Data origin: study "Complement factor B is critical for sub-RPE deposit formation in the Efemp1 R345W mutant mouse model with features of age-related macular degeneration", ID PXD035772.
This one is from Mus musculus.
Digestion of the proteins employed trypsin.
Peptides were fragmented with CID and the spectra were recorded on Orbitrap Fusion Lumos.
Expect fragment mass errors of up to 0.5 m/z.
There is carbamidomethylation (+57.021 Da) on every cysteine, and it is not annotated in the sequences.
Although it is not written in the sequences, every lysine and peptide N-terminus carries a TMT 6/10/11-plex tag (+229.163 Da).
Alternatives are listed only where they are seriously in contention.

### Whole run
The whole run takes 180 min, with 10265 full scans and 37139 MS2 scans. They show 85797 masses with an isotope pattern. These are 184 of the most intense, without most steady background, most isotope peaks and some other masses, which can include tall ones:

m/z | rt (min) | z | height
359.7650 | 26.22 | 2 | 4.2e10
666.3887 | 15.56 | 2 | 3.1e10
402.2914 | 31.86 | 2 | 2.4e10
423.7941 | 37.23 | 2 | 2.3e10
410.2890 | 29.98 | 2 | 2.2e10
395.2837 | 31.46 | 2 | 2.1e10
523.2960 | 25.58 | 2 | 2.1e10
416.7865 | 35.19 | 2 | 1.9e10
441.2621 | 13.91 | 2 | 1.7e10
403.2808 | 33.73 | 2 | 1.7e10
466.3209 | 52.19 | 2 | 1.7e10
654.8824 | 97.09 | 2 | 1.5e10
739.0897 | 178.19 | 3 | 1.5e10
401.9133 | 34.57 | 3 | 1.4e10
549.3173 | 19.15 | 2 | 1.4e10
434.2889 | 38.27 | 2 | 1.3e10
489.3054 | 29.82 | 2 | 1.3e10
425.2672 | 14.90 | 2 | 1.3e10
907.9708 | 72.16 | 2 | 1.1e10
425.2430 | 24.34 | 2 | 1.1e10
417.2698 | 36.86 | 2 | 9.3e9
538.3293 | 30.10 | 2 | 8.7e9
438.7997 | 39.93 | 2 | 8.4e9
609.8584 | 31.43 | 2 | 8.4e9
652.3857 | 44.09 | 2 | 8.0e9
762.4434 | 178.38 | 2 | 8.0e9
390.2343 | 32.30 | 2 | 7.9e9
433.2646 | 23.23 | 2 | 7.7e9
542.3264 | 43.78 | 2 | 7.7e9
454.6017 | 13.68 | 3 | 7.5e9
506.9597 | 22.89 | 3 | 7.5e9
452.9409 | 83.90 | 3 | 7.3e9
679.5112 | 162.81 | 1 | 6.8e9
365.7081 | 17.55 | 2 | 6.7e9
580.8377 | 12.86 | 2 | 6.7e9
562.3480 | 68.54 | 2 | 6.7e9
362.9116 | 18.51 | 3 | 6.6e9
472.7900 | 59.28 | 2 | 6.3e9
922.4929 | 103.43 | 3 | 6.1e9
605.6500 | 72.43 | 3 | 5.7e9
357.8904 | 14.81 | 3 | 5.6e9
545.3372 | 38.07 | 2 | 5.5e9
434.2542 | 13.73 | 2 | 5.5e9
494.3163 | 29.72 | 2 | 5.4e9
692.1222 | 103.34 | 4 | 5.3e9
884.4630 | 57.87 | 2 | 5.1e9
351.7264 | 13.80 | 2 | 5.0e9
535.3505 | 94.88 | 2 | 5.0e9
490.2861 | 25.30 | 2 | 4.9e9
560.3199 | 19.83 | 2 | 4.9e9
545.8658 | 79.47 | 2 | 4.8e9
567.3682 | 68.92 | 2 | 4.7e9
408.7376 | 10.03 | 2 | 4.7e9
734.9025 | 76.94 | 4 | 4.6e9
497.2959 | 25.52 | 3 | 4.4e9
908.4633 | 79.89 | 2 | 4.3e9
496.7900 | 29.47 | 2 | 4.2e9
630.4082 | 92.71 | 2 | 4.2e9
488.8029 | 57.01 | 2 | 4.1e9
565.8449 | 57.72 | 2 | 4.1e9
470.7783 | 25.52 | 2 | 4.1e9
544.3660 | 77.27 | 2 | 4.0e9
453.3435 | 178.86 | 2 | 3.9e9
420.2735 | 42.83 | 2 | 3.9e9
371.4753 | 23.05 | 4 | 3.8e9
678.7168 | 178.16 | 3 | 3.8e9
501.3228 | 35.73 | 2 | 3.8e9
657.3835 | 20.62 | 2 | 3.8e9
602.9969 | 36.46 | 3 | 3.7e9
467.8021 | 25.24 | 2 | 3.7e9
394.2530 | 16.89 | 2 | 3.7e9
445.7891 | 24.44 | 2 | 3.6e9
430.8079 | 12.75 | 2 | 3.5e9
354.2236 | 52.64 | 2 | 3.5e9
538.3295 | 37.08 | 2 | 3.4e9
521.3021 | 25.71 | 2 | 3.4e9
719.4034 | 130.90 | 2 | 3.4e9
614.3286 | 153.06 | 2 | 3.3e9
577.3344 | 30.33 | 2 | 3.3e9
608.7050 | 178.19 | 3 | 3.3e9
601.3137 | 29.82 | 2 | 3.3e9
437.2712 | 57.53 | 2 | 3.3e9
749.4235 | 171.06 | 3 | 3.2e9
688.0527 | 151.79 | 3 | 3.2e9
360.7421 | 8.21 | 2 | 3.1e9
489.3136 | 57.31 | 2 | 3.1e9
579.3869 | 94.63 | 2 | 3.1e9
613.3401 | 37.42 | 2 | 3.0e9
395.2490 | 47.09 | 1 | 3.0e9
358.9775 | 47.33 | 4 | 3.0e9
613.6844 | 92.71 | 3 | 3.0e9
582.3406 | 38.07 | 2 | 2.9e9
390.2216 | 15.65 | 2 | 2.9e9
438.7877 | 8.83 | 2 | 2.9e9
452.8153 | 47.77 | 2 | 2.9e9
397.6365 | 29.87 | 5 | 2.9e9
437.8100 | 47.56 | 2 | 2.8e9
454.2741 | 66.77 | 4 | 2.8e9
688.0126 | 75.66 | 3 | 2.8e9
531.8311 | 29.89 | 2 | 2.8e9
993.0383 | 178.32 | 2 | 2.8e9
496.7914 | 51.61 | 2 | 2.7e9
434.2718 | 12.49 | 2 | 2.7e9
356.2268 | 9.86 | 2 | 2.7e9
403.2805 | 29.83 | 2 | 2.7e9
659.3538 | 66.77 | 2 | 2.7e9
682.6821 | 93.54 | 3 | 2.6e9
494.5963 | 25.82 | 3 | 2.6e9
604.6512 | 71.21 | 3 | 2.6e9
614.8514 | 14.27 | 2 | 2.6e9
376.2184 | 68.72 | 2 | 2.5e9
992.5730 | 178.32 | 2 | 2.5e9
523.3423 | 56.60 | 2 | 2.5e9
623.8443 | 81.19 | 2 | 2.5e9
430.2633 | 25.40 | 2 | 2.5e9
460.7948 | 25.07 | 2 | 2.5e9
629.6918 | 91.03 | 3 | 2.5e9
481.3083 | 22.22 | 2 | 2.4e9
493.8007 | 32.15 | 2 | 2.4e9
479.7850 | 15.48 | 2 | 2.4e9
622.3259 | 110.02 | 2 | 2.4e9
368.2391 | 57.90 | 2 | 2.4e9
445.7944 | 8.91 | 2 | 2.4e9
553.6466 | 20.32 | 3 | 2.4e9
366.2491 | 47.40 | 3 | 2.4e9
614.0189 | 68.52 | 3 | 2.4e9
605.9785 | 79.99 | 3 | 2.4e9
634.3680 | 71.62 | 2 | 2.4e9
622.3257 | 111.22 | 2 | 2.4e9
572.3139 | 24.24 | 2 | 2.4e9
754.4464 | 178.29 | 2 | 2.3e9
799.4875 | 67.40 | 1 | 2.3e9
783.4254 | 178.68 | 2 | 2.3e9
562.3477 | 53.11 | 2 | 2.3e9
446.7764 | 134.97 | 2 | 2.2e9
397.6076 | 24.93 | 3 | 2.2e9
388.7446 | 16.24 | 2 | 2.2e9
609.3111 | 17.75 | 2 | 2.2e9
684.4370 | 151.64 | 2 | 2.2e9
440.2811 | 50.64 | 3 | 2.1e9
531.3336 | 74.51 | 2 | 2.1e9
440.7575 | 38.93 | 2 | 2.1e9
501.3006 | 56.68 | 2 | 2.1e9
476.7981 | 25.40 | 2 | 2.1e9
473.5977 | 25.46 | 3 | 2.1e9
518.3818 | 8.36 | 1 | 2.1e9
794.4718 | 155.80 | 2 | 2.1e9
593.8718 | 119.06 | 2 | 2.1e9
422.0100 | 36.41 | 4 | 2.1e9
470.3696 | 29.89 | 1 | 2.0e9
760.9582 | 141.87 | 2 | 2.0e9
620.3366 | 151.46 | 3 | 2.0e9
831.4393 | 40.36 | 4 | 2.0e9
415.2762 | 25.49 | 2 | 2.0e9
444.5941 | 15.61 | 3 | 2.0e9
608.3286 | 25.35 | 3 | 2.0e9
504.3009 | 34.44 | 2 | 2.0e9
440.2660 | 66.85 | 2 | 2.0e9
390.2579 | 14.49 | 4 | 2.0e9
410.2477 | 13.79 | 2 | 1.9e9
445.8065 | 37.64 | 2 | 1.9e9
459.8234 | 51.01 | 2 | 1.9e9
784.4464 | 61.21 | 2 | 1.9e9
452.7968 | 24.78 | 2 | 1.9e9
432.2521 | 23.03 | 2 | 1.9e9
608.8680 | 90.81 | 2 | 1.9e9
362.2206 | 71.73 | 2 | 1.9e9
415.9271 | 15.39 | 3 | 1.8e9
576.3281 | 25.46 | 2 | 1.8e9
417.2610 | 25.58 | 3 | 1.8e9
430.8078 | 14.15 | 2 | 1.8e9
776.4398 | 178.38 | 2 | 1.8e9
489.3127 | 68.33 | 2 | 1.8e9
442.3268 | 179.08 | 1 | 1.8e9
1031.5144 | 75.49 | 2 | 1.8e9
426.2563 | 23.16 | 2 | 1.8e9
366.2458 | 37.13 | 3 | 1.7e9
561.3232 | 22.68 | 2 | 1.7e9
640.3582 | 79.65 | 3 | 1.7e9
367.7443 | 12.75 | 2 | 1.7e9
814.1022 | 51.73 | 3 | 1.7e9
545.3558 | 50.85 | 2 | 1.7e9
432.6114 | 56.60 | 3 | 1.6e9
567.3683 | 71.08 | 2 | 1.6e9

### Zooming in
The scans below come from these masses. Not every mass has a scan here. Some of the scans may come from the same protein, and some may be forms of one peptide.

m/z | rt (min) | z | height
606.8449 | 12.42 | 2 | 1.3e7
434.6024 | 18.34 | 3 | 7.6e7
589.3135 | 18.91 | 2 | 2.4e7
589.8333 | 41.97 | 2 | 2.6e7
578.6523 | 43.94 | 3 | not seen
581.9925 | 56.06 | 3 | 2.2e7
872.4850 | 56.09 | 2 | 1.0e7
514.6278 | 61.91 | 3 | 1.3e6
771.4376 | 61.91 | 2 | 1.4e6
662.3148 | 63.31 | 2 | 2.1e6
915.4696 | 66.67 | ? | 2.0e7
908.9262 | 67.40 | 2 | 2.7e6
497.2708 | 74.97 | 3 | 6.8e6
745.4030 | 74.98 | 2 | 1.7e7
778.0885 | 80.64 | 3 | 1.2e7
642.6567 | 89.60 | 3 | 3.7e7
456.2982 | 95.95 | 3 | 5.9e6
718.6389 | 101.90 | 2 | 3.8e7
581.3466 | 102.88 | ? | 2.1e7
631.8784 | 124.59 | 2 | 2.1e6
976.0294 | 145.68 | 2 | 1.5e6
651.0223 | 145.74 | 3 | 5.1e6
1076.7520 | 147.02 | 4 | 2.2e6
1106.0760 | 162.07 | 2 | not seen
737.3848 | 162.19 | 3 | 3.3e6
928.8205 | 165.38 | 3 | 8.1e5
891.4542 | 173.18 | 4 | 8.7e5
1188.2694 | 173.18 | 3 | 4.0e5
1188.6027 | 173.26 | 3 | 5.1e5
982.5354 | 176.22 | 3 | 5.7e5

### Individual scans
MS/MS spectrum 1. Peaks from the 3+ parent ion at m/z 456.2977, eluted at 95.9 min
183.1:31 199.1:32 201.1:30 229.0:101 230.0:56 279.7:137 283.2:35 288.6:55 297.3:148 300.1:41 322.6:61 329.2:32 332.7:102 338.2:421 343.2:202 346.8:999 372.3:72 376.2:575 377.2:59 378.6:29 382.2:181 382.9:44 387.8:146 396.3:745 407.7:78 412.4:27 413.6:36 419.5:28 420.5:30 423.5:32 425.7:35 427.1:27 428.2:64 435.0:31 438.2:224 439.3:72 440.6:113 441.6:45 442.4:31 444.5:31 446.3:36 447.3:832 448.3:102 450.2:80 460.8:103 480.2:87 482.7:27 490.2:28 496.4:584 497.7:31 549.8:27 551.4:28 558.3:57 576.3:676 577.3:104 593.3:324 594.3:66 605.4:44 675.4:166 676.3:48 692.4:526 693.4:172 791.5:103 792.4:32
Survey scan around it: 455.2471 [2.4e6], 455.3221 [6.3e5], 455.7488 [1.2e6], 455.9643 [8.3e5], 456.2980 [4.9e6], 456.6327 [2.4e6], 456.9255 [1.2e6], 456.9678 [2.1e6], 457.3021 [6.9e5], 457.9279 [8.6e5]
What it could be: {"HLLVVEAK": "99%"}
Source protein: Centrosomal protein of 120 kDa (Cep120, Q7TSG1)
Assignments: 297.3 = b3²⁺; 338.2 = y4²⁺; 346.8 = b4²⁺; 376.2 = y1; 377.2 = y1 iso1; 387.8 = y5²⁺; 396.3 = b5²⁺; 447.3 = y2; 448.3 = y2 iso1; 460.8 = b6²⁺; 480.2 = b2; 496.4 = b7²⁺; 558.3 = y3-H2O; 576.3 = y3; 577.3 = y3 iso1; 593.3 = b3; 594.3 = b3 iso1; 675.4 = y4; 676.3 = y4 iso1; 692.4 = b4; 693.4 = b4 iso1; 791.5 = b5; 792.4 = b5 iso1

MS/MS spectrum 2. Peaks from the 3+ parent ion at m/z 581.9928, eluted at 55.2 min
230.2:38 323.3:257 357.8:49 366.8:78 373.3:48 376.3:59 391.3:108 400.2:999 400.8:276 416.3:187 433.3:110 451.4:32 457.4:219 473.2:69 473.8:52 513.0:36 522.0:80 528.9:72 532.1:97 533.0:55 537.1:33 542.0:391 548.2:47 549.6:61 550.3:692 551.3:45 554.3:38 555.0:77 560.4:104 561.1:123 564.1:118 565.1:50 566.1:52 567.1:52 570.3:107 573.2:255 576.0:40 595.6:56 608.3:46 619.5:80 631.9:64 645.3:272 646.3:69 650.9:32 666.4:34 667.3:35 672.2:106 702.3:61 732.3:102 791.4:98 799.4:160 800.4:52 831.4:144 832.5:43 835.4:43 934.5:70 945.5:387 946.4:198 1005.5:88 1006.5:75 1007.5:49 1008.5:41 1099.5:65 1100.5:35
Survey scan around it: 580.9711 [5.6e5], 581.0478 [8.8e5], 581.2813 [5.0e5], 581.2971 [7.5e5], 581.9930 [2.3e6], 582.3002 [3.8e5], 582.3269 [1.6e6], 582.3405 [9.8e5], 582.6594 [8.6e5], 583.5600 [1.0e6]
What it could be: {"ASATTAVNPGPDGK": "99%"}
Source protein: Beta-crystallin B1 (Crybb1, Q9WVJ5)
Assignments: 323.3 = y4²⁺; 376.3 = y1; 400.2 = y6²⁺; 416.3 = b7²⁺; 433.3 = y2; 457.4 = y7²⁺; 522.0 = b9²⁺; 548.2 = y3; 550.3 = b10²⁺; 560.4 = b4; 645.3 = y4; 646.3 = y4 iso1; 702.3 = y5; 732.3 = b6; 799.4 = y6; 800.4 = y6 iso1; 831.4 = b7; 832.5 = b7 iso1; 945.5 = b8; 946.4 = b8 iso1

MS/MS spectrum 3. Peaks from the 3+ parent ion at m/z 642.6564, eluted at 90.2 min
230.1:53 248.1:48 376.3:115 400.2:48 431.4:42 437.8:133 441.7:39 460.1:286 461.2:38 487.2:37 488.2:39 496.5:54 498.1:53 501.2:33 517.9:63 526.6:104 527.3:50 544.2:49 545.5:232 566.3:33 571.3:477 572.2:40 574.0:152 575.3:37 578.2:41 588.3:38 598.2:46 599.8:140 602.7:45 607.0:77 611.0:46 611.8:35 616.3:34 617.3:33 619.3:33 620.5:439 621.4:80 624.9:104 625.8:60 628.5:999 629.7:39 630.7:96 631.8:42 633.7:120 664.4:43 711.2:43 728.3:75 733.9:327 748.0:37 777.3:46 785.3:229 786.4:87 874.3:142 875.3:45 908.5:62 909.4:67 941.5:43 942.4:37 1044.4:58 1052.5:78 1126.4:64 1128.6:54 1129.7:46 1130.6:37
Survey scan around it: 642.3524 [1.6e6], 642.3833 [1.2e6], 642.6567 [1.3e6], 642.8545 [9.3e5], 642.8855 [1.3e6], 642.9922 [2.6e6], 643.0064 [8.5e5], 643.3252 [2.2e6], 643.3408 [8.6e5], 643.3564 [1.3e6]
What it could be: {"GISGPSGPP(+15.99)GPP(+15.99)GFP(+15.99)GDR": "75%", "something unlisted": "25%"}
Source protein: Collagen type V alpha 3 chain (Col5a3, Q9JLI2), if the peptide is right
Assignments: 400.2 = b2; 437.8 = y8²⁺; 460.1 = y4; 461.2 = y4 iso1; 487.2 = b3; 526.6 = b10²⁺; 544.2 = b4; 571.3 = y11²⁺; 575.3 = b11²⁺; 599.8 = y12²⁺; 664.4 = y6; 728.3 = b6; 733.9 = b14²⁺; 777.3 = y7; 785.3 = b7; 786.4 = b7 iso1; 874.3 = y8; 875.3 = y8 iso1; 1044.4 = y10; 1052.5 = b10

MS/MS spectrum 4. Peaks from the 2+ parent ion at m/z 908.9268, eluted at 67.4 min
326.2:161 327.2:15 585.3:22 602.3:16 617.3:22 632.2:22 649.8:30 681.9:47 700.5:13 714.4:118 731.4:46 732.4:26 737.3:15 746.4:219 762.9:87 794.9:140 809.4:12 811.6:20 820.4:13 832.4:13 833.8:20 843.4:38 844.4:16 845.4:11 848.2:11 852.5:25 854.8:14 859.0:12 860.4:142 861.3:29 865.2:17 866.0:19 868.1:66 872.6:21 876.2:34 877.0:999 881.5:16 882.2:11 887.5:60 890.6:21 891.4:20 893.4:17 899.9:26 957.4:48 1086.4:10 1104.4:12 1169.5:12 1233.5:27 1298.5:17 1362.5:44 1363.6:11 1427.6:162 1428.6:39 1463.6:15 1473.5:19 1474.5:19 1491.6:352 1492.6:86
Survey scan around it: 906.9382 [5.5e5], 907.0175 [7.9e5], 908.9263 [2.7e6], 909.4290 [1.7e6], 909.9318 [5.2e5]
What it could be: {"RSEEEPM(+15.99)EEEPPL": "95%"}
Source protein: Histone deacetylase 4 (Hdac4, Q6NZM9)
Assignments: 326.2 = y3; 585.3 = b3-NH3; 617.3 = b8²⁺; 681.9 = b9²⁺; 714.4 = b4-NH3; 731.4 = b4; 732.4 = b4 iso1; 746.4 = b10²⁺; 794.9 = b11²⁺; 843.4 = b5-NH3; 844.4 = b5-NH3 iso1; 860.4 = y7 or b5; 899.9 = prec-H2O²⁺; 1233.5 = b8; 1362.5 = b9; 1363.6 = b9 iso1; 1491.6 = b10; 1492.6 = b10 iso1

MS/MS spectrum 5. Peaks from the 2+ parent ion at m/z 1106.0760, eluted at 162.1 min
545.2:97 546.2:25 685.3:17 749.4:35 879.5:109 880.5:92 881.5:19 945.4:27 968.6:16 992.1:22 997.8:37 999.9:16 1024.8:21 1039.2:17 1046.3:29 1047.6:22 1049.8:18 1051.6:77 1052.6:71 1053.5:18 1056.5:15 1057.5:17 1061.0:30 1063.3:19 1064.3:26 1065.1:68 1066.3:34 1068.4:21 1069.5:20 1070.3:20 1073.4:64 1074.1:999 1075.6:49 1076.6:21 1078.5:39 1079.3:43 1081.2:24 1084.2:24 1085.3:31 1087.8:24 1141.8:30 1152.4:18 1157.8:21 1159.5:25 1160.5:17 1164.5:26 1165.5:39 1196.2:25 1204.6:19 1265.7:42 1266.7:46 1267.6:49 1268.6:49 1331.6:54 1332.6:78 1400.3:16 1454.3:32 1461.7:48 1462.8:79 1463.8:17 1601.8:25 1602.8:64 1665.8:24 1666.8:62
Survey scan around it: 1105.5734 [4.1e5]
What it could be: {"EADGM(+15.99)PVTIGDGGLFEK isolated at M+1": "75%", "something unlisted": "25%"}
Source protein: Ciliary neurotrophic factor (Cntf, P51642), if the peptide is right
Assignments: 545.2 = b3; 546.2 = b3 iso1; 749.4 = b5; 879.5 = y6; 945.4 = b7; 1051.6 = y8; 1159.5 = b9; 1160.5 = b9 iso1; 1265.7 = y10; 1331.6 = b11; 1461.7 = y12; 1665.8 = y14

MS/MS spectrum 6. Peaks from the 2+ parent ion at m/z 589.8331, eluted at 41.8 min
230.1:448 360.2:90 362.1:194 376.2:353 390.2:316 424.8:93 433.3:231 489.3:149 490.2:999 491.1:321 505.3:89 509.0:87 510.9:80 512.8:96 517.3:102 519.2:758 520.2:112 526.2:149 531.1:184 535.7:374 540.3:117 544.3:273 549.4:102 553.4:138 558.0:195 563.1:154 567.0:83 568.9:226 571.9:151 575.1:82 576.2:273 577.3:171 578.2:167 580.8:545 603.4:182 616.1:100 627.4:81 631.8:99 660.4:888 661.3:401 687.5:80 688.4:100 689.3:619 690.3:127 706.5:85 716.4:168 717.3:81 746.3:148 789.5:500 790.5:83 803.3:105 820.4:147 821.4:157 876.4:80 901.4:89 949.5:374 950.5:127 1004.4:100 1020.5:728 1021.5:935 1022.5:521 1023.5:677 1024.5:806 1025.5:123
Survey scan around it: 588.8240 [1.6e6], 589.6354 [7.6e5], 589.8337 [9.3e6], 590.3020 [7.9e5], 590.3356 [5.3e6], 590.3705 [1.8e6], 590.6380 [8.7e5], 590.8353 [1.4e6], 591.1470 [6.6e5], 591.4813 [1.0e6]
What it could be: {"CEGIGGK": "99%"}
Source protein: DnaJ homolog subfamily A member 4 (Dnaja4, Q9JMC3)
Assignments: 362.1 = a1; 376.2 = y1; 390.2 = b1; 433.3 = y2; 490.2 = y3; 519.2 = b2; 520.2 = b2 iso1; 576.2 = b3; 580.8 = prec-H2O²⁺; 603.4 = y4; 660.4 = y5; 661.3 = y5 iso1; 689.3 = b4; 690.3 = b4 iso1; 746.3 = b5; 789.5 = y6; 790.5 = y6 iso1; 803.3 = b6

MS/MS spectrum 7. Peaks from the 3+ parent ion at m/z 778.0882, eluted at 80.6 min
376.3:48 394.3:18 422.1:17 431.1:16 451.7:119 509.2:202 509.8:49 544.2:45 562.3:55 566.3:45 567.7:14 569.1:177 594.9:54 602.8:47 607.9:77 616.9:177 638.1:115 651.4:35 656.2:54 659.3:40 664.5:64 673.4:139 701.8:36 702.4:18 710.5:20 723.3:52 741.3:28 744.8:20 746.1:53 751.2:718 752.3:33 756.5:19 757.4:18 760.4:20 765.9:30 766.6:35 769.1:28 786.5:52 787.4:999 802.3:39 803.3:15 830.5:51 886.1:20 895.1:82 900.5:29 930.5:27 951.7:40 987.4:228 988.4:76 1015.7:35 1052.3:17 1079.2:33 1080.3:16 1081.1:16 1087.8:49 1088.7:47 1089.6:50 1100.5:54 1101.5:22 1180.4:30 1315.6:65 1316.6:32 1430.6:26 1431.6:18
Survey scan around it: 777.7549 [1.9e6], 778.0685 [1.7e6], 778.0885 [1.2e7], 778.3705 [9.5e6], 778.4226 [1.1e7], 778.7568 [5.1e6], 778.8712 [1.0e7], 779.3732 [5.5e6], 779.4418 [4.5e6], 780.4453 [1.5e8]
What it could be: {"KLSDDNTIGQEEIQQR": "99%"}
Source protein: Spectrin alpha chain, non-erythrocytic 1 (Sptan1, P16546)
Assignments: 451.7 = b4²⁺; 509.2 = b5²⁺; 544.2 = y4; 566.3 = b6²⁺; 616.9 = b7²⁺; 673.4 = b8²⁺ or y5; 701.8 = b9²⁺; 765.9 = b10²⁺; 787.4 = b3; 802.3 = y6; 803.3 = y6 iso1; 830.5 = b11²⁺; 895.1 = b12²⁺; 930.5 = y7; 951.7 = b13²⁺; 987.4 = y8; 988.4 = y8 iso1; 1015.7 = b14²⁺; 1100.5 = y9; 1101.5 = y9 iso1; 1315.6 = y11; 1316.6 = y11 iso1; 1430.6 = y12; 1431.6 = y12 iso1

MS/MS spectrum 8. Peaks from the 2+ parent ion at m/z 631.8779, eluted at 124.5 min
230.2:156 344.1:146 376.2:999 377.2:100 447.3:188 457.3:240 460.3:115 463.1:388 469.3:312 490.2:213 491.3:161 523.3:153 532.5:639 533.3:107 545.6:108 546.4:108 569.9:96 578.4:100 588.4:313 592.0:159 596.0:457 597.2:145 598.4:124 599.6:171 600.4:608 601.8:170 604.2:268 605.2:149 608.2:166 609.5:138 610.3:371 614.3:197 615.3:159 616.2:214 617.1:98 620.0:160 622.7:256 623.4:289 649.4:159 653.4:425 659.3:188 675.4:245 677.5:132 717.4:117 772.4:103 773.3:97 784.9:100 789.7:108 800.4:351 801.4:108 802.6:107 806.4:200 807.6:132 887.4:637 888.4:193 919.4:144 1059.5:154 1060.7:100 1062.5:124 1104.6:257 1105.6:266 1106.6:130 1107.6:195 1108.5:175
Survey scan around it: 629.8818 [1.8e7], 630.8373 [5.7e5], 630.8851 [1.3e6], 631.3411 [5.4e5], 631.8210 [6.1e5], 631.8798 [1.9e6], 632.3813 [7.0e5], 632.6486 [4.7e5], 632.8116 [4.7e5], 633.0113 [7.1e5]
What it could be: {"NLMALDK": "98%"}
Source protein: Myoferlin (Myof, Q69ZN7)
Assignments: 344.1 = b1; 376.2 = y1; 377.2 = y1 iso1; 457.3 = b2; 460.3 = y6²⁺; 491.3 = y2; 588.4 = b3; 604.2 = y3; 622.7 = prec-H2O²⁺; 659.3 = b4; 675.4 = y4; 772.4 = b5; 806.4 = y5; 807.6 = y5 iso1; 887.4 = b6; 888.4 = b6 iso1; 919.4 = y6

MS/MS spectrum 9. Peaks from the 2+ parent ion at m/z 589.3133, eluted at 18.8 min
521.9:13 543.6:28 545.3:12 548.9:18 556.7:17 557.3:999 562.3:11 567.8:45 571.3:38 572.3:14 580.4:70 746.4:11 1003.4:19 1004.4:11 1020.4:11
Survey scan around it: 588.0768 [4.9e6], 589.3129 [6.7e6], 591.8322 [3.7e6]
What it could be: {"NM(+15.99)AALQER": "90%"}
Source protein: GRIP1-associated protein 1 (Gripap1, Q8VD04)
Assignments: 580.4 = prec-H2O²⁺; 746.4 = b5

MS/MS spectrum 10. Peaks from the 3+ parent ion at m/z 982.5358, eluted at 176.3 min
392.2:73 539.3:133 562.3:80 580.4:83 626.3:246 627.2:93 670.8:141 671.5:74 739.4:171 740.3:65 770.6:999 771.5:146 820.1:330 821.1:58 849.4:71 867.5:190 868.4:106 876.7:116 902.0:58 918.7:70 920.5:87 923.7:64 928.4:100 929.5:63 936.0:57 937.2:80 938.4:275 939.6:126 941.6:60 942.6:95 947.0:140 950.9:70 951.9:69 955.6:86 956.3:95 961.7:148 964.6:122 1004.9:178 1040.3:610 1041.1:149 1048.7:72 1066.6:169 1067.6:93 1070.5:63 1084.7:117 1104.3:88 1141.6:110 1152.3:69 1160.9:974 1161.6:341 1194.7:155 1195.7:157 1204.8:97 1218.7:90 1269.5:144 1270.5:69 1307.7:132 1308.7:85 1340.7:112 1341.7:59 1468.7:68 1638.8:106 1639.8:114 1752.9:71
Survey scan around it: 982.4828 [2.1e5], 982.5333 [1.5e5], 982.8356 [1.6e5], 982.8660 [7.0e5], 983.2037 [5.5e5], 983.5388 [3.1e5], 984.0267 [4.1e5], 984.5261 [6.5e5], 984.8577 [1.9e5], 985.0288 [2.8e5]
What it could be: {"GPPVSFQQAQAQAVLQQAQLSM(+31.99)K": "90%"}
Source protein: Collagen type V alpha 3 chain (Col5a3, Q9JLI2)
Assignments: 539.3 = y2; 562.3 = b4-H2O; 580.4 = b4; 626.3 = y3; 627.2 = y3 iso1; 670.8 = b11²⁺; 739.4 = y4; 740.3 = y4 iso1; 770.6 = b13²⁺; 820.1 = b14²⁺; 849.4 = y5-H2O; 867.5 = y5; 868.4 = y5 iso1; 876.7 = b15²⁺; 920.5 = y6-H2O; 938.4 = y6 or y15²⁺; 942.6 = b7; 1004.9 = b17²⁺; 1040.3 = b18²⁺; 1066.6 = y7; 1067.6 = y7 iso1; 1070.5 = b8; 1104.3 = b19²⁺; 1141.6 = b9; 1160.9 = b20²⁺; 1194.7 = y8; 1307.7 = y9; 1308.7 = y9 iso1; 1340.7 = b11; 1341.7 = b11 iso1; 1468.7 = b12; 1638.8 = b14; 1639.8 = b14 iso1

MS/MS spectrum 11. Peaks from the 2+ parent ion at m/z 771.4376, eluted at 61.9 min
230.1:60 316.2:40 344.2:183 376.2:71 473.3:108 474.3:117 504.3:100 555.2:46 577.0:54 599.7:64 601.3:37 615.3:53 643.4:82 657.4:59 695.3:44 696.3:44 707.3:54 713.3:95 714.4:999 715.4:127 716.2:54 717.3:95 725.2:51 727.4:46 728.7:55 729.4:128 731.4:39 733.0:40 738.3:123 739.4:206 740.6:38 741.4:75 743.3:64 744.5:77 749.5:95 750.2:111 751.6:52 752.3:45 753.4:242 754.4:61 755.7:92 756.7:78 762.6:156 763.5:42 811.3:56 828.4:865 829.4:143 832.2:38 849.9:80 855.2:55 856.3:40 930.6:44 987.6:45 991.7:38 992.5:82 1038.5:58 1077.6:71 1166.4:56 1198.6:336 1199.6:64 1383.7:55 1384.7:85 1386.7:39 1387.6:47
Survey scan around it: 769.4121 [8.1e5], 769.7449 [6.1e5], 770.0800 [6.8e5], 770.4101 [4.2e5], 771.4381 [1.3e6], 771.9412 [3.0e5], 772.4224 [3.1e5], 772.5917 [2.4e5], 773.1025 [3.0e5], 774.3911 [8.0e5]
What it could be: {"NPNGTDPIQK": "99%"}
Source protein: Anoctamin-6 (Ano6, Q6P9J9)
Assignments: 316.2 = a1; 344.2 = b1; 376.2 = y1; 504.3 = y2; 555.2 = b3; 695.3 = b5-H2O; 696.3 = b5-NH3; 713.3 = b5; 714.4 = y4; 715.4 = y4 iso1; 762.6 = prec-H2O²⁺; 811.3 = b6-NH3; 828.4 = b6; 930.6 = y6; 987.6 = y7; 1038.5 = b8; 1166.4 = b9; 1198.6 = y9; 1199.6 = y9 iso1

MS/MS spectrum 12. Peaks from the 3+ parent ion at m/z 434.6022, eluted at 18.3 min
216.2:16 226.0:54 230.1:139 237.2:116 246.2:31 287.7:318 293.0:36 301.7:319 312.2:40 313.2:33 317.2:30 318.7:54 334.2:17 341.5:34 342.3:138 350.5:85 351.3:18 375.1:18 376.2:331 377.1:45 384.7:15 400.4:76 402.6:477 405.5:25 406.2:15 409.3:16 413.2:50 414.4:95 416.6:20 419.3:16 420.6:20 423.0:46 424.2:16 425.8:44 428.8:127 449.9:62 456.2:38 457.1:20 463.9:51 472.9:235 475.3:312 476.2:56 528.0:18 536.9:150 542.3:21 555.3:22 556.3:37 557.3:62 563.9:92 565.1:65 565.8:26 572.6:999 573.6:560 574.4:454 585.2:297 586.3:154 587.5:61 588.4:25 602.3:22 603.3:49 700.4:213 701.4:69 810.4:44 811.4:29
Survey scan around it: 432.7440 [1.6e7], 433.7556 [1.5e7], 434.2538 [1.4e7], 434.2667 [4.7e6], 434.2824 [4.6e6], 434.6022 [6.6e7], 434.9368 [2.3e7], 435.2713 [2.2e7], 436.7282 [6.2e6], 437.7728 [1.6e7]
What it could be: {"SREPQVK": "98%"}
Source protein: Nuclear mitotic apparatus protein 1 (Numa1, E9Q7G0)
Assignments: 237.2 = b2²⁺; 301.7 = b3²⁺; 317.2 = b1; 350.5 = b4²⁺ or y4²⁺; 376.2 = y1; 377.1 = y1 iso1; 414.4 = b5²⁺; 428.8 = prec-H2O³⁺; 463.9 = b6²⁺; 475.3 = y2; 476.2 = y2 iso1; 585.2 = b3-NH3 or y3-H2O; 602.3 = b3; 603.3 = y3; 700.4 = y4; 701.4 = y4 iso1

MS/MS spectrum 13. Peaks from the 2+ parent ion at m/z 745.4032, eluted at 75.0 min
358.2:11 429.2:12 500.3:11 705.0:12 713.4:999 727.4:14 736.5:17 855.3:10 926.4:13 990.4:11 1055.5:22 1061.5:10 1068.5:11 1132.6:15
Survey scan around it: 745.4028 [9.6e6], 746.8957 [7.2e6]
What it could be: {"QAAGGLQAELM(+15.99)R": "90%"}
Source protein: Nuclear mitotic apparatus protein 1 (Numa1, E9Q7G0)
Assignments: 358.2 = b1; 429.2 = b2; 727.4 = b6; 926.4 = b8; 1055.5 = b9

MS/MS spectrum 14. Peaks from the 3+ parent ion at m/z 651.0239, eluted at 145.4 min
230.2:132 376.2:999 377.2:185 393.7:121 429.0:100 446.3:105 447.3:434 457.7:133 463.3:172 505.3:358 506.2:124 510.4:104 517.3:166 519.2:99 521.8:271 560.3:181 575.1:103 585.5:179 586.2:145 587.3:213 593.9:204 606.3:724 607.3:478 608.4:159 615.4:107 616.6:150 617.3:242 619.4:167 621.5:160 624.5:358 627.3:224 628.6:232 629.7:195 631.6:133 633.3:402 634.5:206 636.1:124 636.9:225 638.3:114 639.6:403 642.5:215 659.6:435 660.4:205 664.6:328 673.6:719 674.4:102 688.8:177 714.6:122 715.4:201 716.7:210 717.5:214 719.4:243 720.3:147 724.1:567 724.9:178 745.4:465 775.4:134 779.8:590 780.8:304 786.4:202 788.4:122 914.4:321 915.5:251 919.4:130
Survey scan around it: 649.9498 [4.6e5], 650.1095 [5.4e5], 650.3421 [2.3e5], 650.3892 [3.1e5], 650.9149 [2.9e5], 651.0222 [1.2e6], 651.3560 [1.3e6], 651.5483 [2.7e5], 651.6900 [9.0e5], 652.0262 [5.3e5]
What it could be: {"EANELQQW(+3.99)ITEK": "90%"}
Source protein: Spectrin alpha chain, non-erythrocytic 1 (Sptan1, P16546)
Assignments: 376.2 = y1; 377.2 = y1 iso1; 457.7 = b6²⁺; 505.3 = y2; 506.2 = y2 iso1; 519.2 = y6²⁺; 521.8 = b7²⁺; 606.3 = y3; 664.6 = b9-H2O²⁺; 673.6 = b9²⁺; 719.4 = y4; 720.3 = y4 iso1; 724.1 = b10²⁺; 786.4 = b5; 914.4 = b6

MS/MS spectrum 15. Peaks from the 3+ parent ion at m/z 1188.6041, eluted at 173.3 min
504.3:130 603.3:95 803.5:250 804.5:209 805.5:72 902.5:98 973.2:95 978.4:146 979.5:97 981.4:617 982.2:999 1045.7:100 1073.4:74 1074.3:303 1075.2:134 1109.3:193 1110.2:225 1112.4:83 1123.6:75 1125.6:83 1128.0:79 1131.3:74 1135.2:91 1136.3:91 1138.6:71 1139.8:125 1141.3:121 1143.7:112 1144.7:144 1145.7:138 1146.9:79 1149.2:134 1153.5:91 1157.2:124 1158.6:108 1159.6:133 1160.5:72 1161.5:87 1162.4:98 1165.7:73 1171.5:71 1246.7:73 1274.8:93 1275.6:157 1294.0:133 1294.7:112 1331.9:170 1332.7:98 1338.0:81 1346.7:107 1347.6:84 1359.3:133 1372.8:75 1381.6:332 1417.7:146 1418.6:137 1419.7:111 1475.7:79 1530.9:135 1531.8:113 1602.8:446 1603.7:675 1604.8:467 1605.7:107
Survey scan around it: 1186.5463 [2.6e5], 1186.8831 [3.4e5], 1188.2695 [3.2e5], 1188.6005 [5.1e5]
What it could be: {"TQEDTSSPLSAAGQPENM(+15.99)DSQQLVSLVQK isolated at M+1": "50%", "TQEDTSSPLSAAGQP(+15.99)ENMDSQQLVSLVQK isolated at M+1": "35%", "something unlisted": "15%"}
The peaks do not settle the modification site.
Source protein: Transformation/transcription domain-associated protein (Trrap, Q80YV3)
Assignments under the best match: 504.3 = y2; 603.3 = y3; 803.5 = y5; 902.5 = y6; 978.4 = b7; 979.5 = b7 iso1; 981.4 = y15²⁺; 1045.7 = b18²⁺; 1109.3 = y18²⁺; 1143.7 = y8; 1144.7 = y19²⁺; 1171.5 = b9-NH3; 1274.8 = b22²⁺; 1275.6 = b10; 1346.7 = b11; 1347.6 = b11 iso1; 1417.7 = b12; 1418.6 = b12 iso1; 1602.8 = b14

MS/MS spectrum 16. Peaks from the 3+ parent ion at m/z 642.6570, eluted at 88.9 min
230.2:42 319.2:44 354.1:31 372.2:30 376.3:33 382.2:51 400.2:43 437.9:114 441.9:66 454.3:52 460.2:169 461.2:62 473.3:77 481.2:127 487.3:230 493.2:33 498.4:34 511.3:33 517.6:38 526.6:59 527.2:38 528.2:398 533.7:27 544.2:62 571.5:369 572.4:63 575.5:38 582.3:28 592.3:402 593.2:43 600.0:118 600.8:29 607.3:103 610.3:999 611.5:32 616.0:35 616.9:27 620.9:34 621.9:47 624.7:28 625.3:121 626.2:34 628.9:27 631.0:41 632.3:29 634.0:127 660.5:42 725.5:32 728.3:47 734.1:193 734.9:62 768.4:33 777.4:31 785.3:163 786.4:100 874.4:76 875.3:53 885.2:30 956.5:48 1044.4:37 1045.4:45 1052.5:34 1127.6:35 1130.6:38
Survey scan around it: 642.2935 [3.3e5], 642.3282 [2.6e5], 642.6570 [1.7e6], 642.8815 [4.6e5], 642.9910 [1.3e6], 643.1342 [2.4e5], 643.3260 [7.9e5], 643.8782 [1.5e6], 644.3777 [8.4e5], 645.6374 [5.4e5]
What it could be: {"GISGPSGPP(+15.99)GPP(+15.99)GFP(+15.99)GDR": "75%", "something unlisted": "25%"}
Source protein: Collagen type V alpha 3 chain (Col5a3, Q9JLI2), if the peptide is right
Assignments: 372.2 = a2; 400.2 = b2; 437.9 = y8²⁺; 460.2 = y4; 461.2 = y4 iso1; 487.3 = b3; 498.4 = b9²⁺; 544.2 = b4; 571.5 = y11²⁺; 600.0 = y12²⁺; 607.3 = y5; 728.3 = b6; 734.1 = b14²⁺; 777.4 = y7; 785.3 = b7; 786.4 = b7 iso1; 874.4 = y8; 875.3 = y8 iso1; 1044.4 = y10; 1052.5 = b10

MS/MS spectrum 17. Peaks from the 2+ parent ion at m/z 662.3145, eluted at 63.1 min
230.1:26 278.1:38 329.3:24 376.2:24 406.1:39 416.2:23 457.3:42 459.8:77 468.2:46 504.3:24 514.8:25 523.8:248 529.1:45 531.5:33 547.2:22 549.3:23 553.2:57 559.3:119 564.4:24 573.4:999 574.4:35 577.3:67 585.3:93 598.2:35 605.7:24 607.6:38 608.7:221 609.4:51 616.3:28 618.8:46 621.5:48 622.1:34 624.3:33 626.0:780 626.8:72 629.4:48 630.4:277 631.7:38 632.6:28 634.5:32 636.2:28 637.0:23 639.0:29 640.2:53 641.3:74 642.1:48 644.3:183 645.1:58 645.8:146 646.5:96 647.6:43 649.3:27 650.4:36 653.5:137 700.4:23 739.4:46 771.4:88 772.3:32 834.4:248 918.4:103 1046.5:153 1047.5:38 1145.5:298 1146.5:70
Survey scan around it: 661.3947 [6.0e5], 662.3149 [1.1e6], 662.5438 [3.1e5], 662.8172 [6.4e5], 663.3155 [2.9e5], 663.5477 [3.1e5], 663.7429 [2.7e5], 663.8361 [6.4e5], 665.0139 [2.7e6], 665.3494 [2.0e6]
What it could be: {"NLQDAM(+15.99)QVC": "90%"}
Source protein: T-complex protein 1 subunit gamma (Cct3, P80318)
Assignments: 278.1 = y2; 406.1 = y3; 457.3 = b2; 553.2 = y4; 585.3 = b3; 624.3 = y5; 653.5 = prec-H2O²⁺; 700.4 = b4; 739.4 = y6; 771.4 = b5; 772.3 = b5 iso1; 918.4 = b6; 1046.5 = b7; 1047.5 = b7 iso1; 1145.5 = b8; 1146.5 = b8 iso1

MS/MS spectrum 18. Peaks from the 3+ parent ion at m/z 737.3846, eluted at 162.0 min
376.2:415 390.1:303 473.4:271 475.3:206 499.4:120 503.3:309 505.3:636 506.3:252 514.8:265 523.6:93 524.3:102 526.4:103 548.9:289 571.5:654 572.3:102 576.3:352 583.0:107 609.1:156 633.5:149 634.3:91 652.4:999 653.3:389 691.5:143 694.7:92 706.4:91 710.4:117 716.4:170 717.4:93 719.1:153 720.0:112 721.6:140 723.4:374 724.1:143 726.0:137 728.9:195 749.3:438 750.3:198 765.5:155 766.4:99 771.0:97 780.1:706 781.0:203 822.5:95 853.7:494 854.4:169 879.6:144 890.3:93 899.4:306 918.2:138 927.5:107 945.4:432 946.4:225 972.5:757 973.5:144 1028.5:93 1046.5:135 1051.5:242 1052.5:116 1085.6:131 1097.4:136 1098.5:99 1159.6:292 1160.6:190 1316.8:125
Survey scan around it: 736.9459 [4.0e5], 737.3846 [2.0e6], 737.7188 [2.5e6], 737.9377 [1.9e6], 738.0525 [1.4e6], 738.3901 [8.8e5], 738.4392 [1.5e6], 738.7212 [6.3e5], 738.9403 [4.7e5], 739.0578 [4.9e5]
What it could be: {"EADGM(+15.99)PVTIGDGGLFEK": "99%"}
Source protein: Ciliary neurotrophic factor (Cntf, P51642)
Assignments: 376.2 = y1; 505.3 = y2; 506.3 = y2 iso1; 514.8 = b8-H2O²⁺; 526.4 = y8²⁺; 571.5 = b9-H2O²⁺; 583.0 = y9²⁺; 609.1 = b10²⁺; 633.5 = y10²⁺; 652.4 = y3; 653.3 = y3 iso1; 694.7 = b12²⁺; 723.4 = b13²⁺; 749.3 = b5; 750.3 = b5 iso1; 765.5 = y4; 766.4 = y4 iso1; 771.0 = b14-H2O²⁺; 780.1 = b14²⁺; 822.5 = y5; 853.7 = b15²⁺; 879.6 = y6; 927.5 = b7-H2O; 945.4 = b7; 946.4 = b7 iso1; 1028.5 = b8-H2O; 1046.5 = b8; 1051.5 = y8; 1052.5 = y8 iso1; 1159.6 = b9; 1160.6 = b9 iso1

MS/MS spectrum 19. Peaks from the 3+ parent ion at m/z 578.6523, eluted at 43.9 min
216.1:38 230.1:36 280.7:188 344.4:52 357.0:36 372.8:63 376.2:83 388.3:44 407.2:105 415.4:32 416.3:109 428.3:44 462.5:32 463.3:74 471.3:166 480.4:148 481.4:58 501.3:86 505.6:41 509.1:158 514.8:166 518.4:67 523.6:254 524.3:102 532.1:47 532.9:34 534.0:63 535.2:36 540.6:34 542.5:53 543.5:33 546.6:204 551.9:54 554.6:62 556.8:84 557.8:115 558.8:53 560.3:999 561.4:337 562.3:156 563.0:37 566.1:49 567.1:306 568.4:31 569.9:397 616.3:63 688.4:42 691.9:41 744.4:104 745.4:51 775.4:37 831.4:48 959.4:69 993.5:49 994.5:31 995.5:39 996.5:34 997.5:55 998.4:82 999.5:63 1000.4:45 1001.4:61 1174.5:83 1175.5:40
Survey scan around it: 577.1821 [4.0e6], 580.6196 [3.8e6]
What it could be: {"SALDQSQSQPSK": "99%"}
Source protein: Serine/arginine repetitive matrix protein 2 (Srrm2, Q8BTI8)
Assignments: 280.7 = y3²⁺; 376.2 = y1; 407.2 = b6-H2O²⁺; 416.3 = b6²⁺; 463.3 = y2; 471.3 = b7-H2O²⁺; 480.4 = b7²⁺; 501.3 = b3; 514.8 = b8-H2O²⁺; 523.6 = b8²⁺; 560.3 = y3; 561.4 = y3 iso1; 616.3 = b4; 688.4 = y4; 744.4 = b5; 745.4 = b5 iso1; 775.4 = y5; 831.4 = b6; 959.4 = b7; 1174.5 = b9; 1175.5 = b9 iso1

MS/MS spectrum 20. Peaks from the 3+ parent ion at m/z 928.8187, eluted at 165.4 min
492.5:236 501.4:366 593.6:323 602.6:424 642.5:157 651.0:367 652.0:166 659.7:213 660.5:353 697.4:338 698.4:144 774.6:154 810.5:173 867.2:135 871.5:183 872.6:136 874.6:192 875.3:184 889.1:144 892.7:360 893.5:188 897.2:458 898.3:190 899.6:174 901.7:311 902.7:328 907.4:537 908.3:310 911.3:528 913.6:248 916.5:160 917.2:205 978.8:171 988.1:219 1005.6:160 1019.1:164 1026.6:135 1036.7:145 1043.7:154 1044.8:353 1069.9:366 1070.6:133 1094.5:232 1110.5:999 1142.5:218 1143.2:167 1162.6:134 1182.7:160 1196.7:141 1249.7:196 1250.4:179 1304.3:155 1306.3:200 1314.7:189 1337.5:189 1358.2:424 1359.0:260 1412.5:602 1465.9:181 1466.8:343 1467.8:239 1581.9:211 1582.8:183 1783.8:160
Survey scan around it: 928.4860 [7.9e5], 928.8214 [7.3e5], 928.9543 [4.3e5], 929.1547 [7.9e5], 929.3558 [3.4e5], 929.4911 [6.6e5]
What it could be: not identified

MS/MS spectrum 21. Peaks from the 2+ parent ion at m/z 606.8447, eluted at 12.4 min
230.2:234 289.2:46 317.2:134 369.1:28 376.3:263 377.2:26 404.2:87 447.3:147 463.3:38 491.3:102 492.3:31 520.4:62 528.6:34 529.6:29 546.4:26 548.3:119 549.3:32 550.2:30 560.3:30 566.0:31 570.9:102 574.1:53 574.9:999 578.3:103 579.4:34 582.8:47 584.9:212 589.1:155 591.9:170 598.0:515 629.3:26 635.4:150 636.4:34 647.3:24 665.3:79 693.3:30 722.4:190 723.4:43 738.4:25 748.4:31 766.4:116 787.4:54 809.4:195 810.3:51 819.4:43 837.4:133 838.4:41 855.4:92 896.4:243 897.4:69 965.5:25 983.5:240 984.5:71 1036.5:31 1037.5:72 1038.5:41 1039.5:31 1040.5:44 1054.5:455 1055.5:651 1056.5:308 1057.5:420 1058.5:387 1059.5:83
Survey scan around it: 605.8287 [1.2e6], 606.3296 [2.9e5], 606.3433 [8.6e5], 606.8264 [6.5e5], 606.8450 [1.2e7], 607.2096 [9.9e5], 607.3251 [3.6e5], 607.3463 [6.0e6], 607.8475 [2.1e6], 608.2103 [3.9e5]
What it could be: {"SSSSSTAK": "99%"}
Source protein: AF4/FMR2 family member 4 (Aff4, Q9ESC8)
Assignments: 289.2 = a1; 317.2 = b1; 376.3 = y1; 377.2 = y1 iso1; 404.2 = b2; 447.3 = y2; 463.3 = a3; 491.3 = b3; 492.3 = b3 iso1; 548.3 = y3; 549.3 = y3 iso1; 560.3 = b4-H2O; 578.3 = b4; 579.4 = b4 iso1; 598.0 = prec-H2O²⁺; 635.4 = y4; 636.4 = y4 iso1; 647.3 = b5-H2O; 665.3 = b5; 722.4 = y5; 723.4 = y5 iso1; 738.4 = a6; 748.4 = b6-H2O; 766.4 = b6; 809.4 = y6; 810.3 = y6 iso1; 819.4 = b7-H2O; 837.4 = b7; 838.4 = b7 iso1; 896.4 = y7; 897.4 = y7 iso1

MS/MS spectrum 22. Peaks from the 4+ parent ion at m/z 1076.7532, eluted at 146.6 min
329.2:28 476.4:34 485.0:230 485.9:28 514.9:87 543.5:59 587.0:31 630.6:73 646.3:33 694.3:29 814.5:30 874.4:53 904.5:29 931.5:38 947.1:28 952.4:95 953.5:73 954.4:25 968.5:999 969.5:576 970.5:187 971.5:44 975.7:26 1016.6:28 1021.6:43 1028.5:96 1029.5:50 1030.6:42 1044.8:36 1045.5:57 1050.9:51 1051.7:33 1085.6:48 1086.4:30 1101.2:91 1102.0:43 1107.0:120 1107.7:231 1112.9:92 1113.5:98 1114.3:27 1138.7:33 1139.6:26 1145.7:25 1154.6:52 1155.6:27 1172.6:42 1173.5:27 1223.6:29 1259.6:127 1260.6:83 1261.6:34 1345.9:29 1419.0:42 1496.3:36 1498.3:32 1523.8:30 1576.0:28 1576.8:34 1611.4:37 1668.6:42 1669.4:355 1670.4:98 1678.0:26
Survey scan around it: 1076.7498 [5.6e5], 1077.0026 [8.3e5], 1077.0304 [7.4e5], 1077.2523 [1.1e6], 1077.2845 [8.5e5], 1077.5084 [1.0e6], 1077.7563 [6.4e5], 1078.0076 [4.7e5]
What it could be: not identified

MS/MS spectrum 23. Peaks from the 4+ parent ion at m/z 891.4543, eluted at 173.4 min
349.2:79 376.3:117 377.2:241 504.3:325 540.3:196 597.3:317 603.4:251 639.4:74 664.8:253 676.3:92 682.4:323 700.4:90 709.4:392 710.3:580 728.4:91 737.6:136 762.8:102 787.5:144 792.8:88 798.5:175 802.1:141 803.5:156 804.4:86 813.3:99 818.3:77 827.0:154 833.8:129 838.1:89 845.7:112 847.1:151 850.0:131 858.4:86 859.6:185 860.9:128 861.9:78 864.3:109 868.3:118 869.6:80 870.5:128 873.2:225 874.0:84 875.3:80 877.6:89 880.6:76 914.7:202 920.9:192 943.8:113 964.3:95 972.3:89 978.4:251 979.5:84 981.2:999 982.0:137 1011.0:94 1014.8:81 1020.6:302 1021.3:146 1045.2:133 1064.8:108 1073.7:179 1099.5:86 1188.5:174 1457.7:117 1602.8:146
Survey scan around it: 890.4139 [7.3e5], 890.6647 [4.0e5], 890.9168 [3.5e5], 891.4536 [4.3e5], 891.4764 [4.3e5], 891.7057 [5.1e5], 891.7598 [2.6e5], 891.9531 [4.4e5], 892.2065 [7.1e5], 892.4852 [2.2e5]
What it could be: {"TQEDTSSPLSAAGQPENM(+15.99)DSQQLVSLVQK": "90%"}
Source protein: Transformation/transcription domain-associated protein (Trrap, Q80YV3)
Assignments: 376.3 = y1; 504.3 = y2; 603.4 = y3; 709.4 = b12²⁺; 802.1 = b14²⁺; 803.5 = y5; 978.4 = b7; 979.5 = b7 iso1; 981.2 = y15²⁺; 1045.2 = y16²⁺; 1073.7 = y17²⁺; 1188.5 = b9 or y20²⁺; 1457.7 = b13-NH3; 1602.8 = b14 or y12-H2O

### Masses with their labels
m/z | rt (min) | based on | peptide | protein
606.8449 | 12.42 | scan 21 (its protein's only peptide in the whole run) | SSSSSTAK | Aff4 (rests on one peptide)
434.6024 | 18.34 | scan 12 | SREPQVK | Numa1
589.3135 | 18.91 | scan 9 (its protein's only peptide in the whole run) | NM(+15.99)AALQER | Gripap1 (rests on one peptide)
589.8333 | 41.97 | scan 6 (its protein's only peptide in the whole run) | CEGIGGK | Dnaja4 (rests on one peptide)
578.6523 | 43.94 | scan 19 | SALDQSQSQPSK | Srrm2
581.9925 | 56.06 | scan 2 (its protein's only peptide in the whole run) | ASATTAVNPGPDGK | Crybb1 (rests on one peptide)
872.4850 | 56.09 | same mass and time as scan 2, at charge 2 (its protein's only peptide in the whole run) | ASATTAVNPGPDGK | Crybb1 (rests on one peptide)
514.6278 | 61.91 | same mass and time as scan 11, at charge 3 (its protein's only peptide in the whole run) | NPNGTDPIQK | Ano6 (rests on one peptide)
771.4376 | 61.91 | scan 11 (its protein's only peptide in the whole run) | NPNGTDPIQK | Ano6 (rests on one peptide)
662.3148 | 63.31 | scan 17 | NLQDAM(+15.99)QVC | Cct3
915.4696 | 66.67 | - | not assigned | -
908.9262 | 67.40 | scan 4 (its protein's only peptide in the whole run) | RSEEEPM(+15.99)EEEPPL | Hdac4 (rests on one peptide)
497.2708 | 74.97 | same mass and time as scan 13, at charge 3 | QAAGGLQAELM(+15.99)R | Numa1
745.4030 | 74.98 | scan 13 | QAAGGLQAELM(+15.99)R | Numa1
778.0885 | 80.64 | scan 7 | KLSDDNTIGQEEIQQR | Sptan1
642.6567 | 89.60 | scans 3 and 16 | GISGPSGPP(+15.99)GPP(+15.99)GFP(+15.99)GDR (uncertain) | Col5a3, if the peptide is right
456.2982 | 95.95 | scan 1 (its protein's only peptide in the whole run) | HLLVVEAK | Cep120 (rests on one peptide)
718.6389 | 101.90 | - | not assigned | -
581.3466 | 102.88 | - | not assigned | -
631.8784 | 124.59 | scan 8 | NLMALDK | Myof
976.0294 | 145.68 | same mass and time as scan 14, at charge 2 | EANELQQW(+3.99)ITEK | Sptan1
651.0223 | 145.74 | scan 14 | EANELQQW(+3.99)ITEK | Sptan1
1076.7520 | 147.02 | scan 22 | not assigned | -
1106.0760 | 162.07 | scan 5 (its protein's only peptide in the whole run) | EADGM(+15.99)PVTIGDGGLFEK isolated at M+1 (uncertain) | Cntf, if the peptide is right (rests on one peptide)
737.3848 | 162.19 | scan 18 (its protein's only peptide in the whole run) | EADGM(+15.99)PVTIGDGGLFEK | Cntf (rests on one peptide)
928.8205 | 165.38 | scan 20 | not assigned | -
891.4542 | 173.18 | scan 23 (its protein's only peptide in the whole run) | TQEDTSSPLSAAGQPENM(+15.99)DSQQLVSLVQK | Trrap (rests on one peptide)
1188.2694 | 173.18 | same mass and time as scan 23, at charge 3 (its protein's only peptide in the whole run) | TQEDTSSPLSAAGQPENM(+15.99)DSQQLVSLVQK | Trrap (rests on one peptide)
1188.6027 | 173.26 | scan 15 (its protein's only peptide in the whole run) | TQEDTSSPLSAAGQPENM(+15.99)DSQQLVSLVQK isolated at M+1 (site uncertain) | Trrap (rests on one peptide)
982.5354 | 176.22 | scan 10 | GPPVSFQQAQAQAVLQQAQLSM(+31.99)K | Col5a3

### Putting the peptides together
- Scans 7 and 14: 2 peptides of Spectrin alpha chain, non-erythrocytic 1 (Sptan1, P16546). These scans cover residues 1099-1110 and 1829-1844 of its 2472 residues.
- Scans 12 and 13: 2 peptides of Nuclear mitotic apparatus protein 1 (Numa1, E9Q7G0). These scans cover residues 1386-1397 and 1691-1697 of its 2094 residues.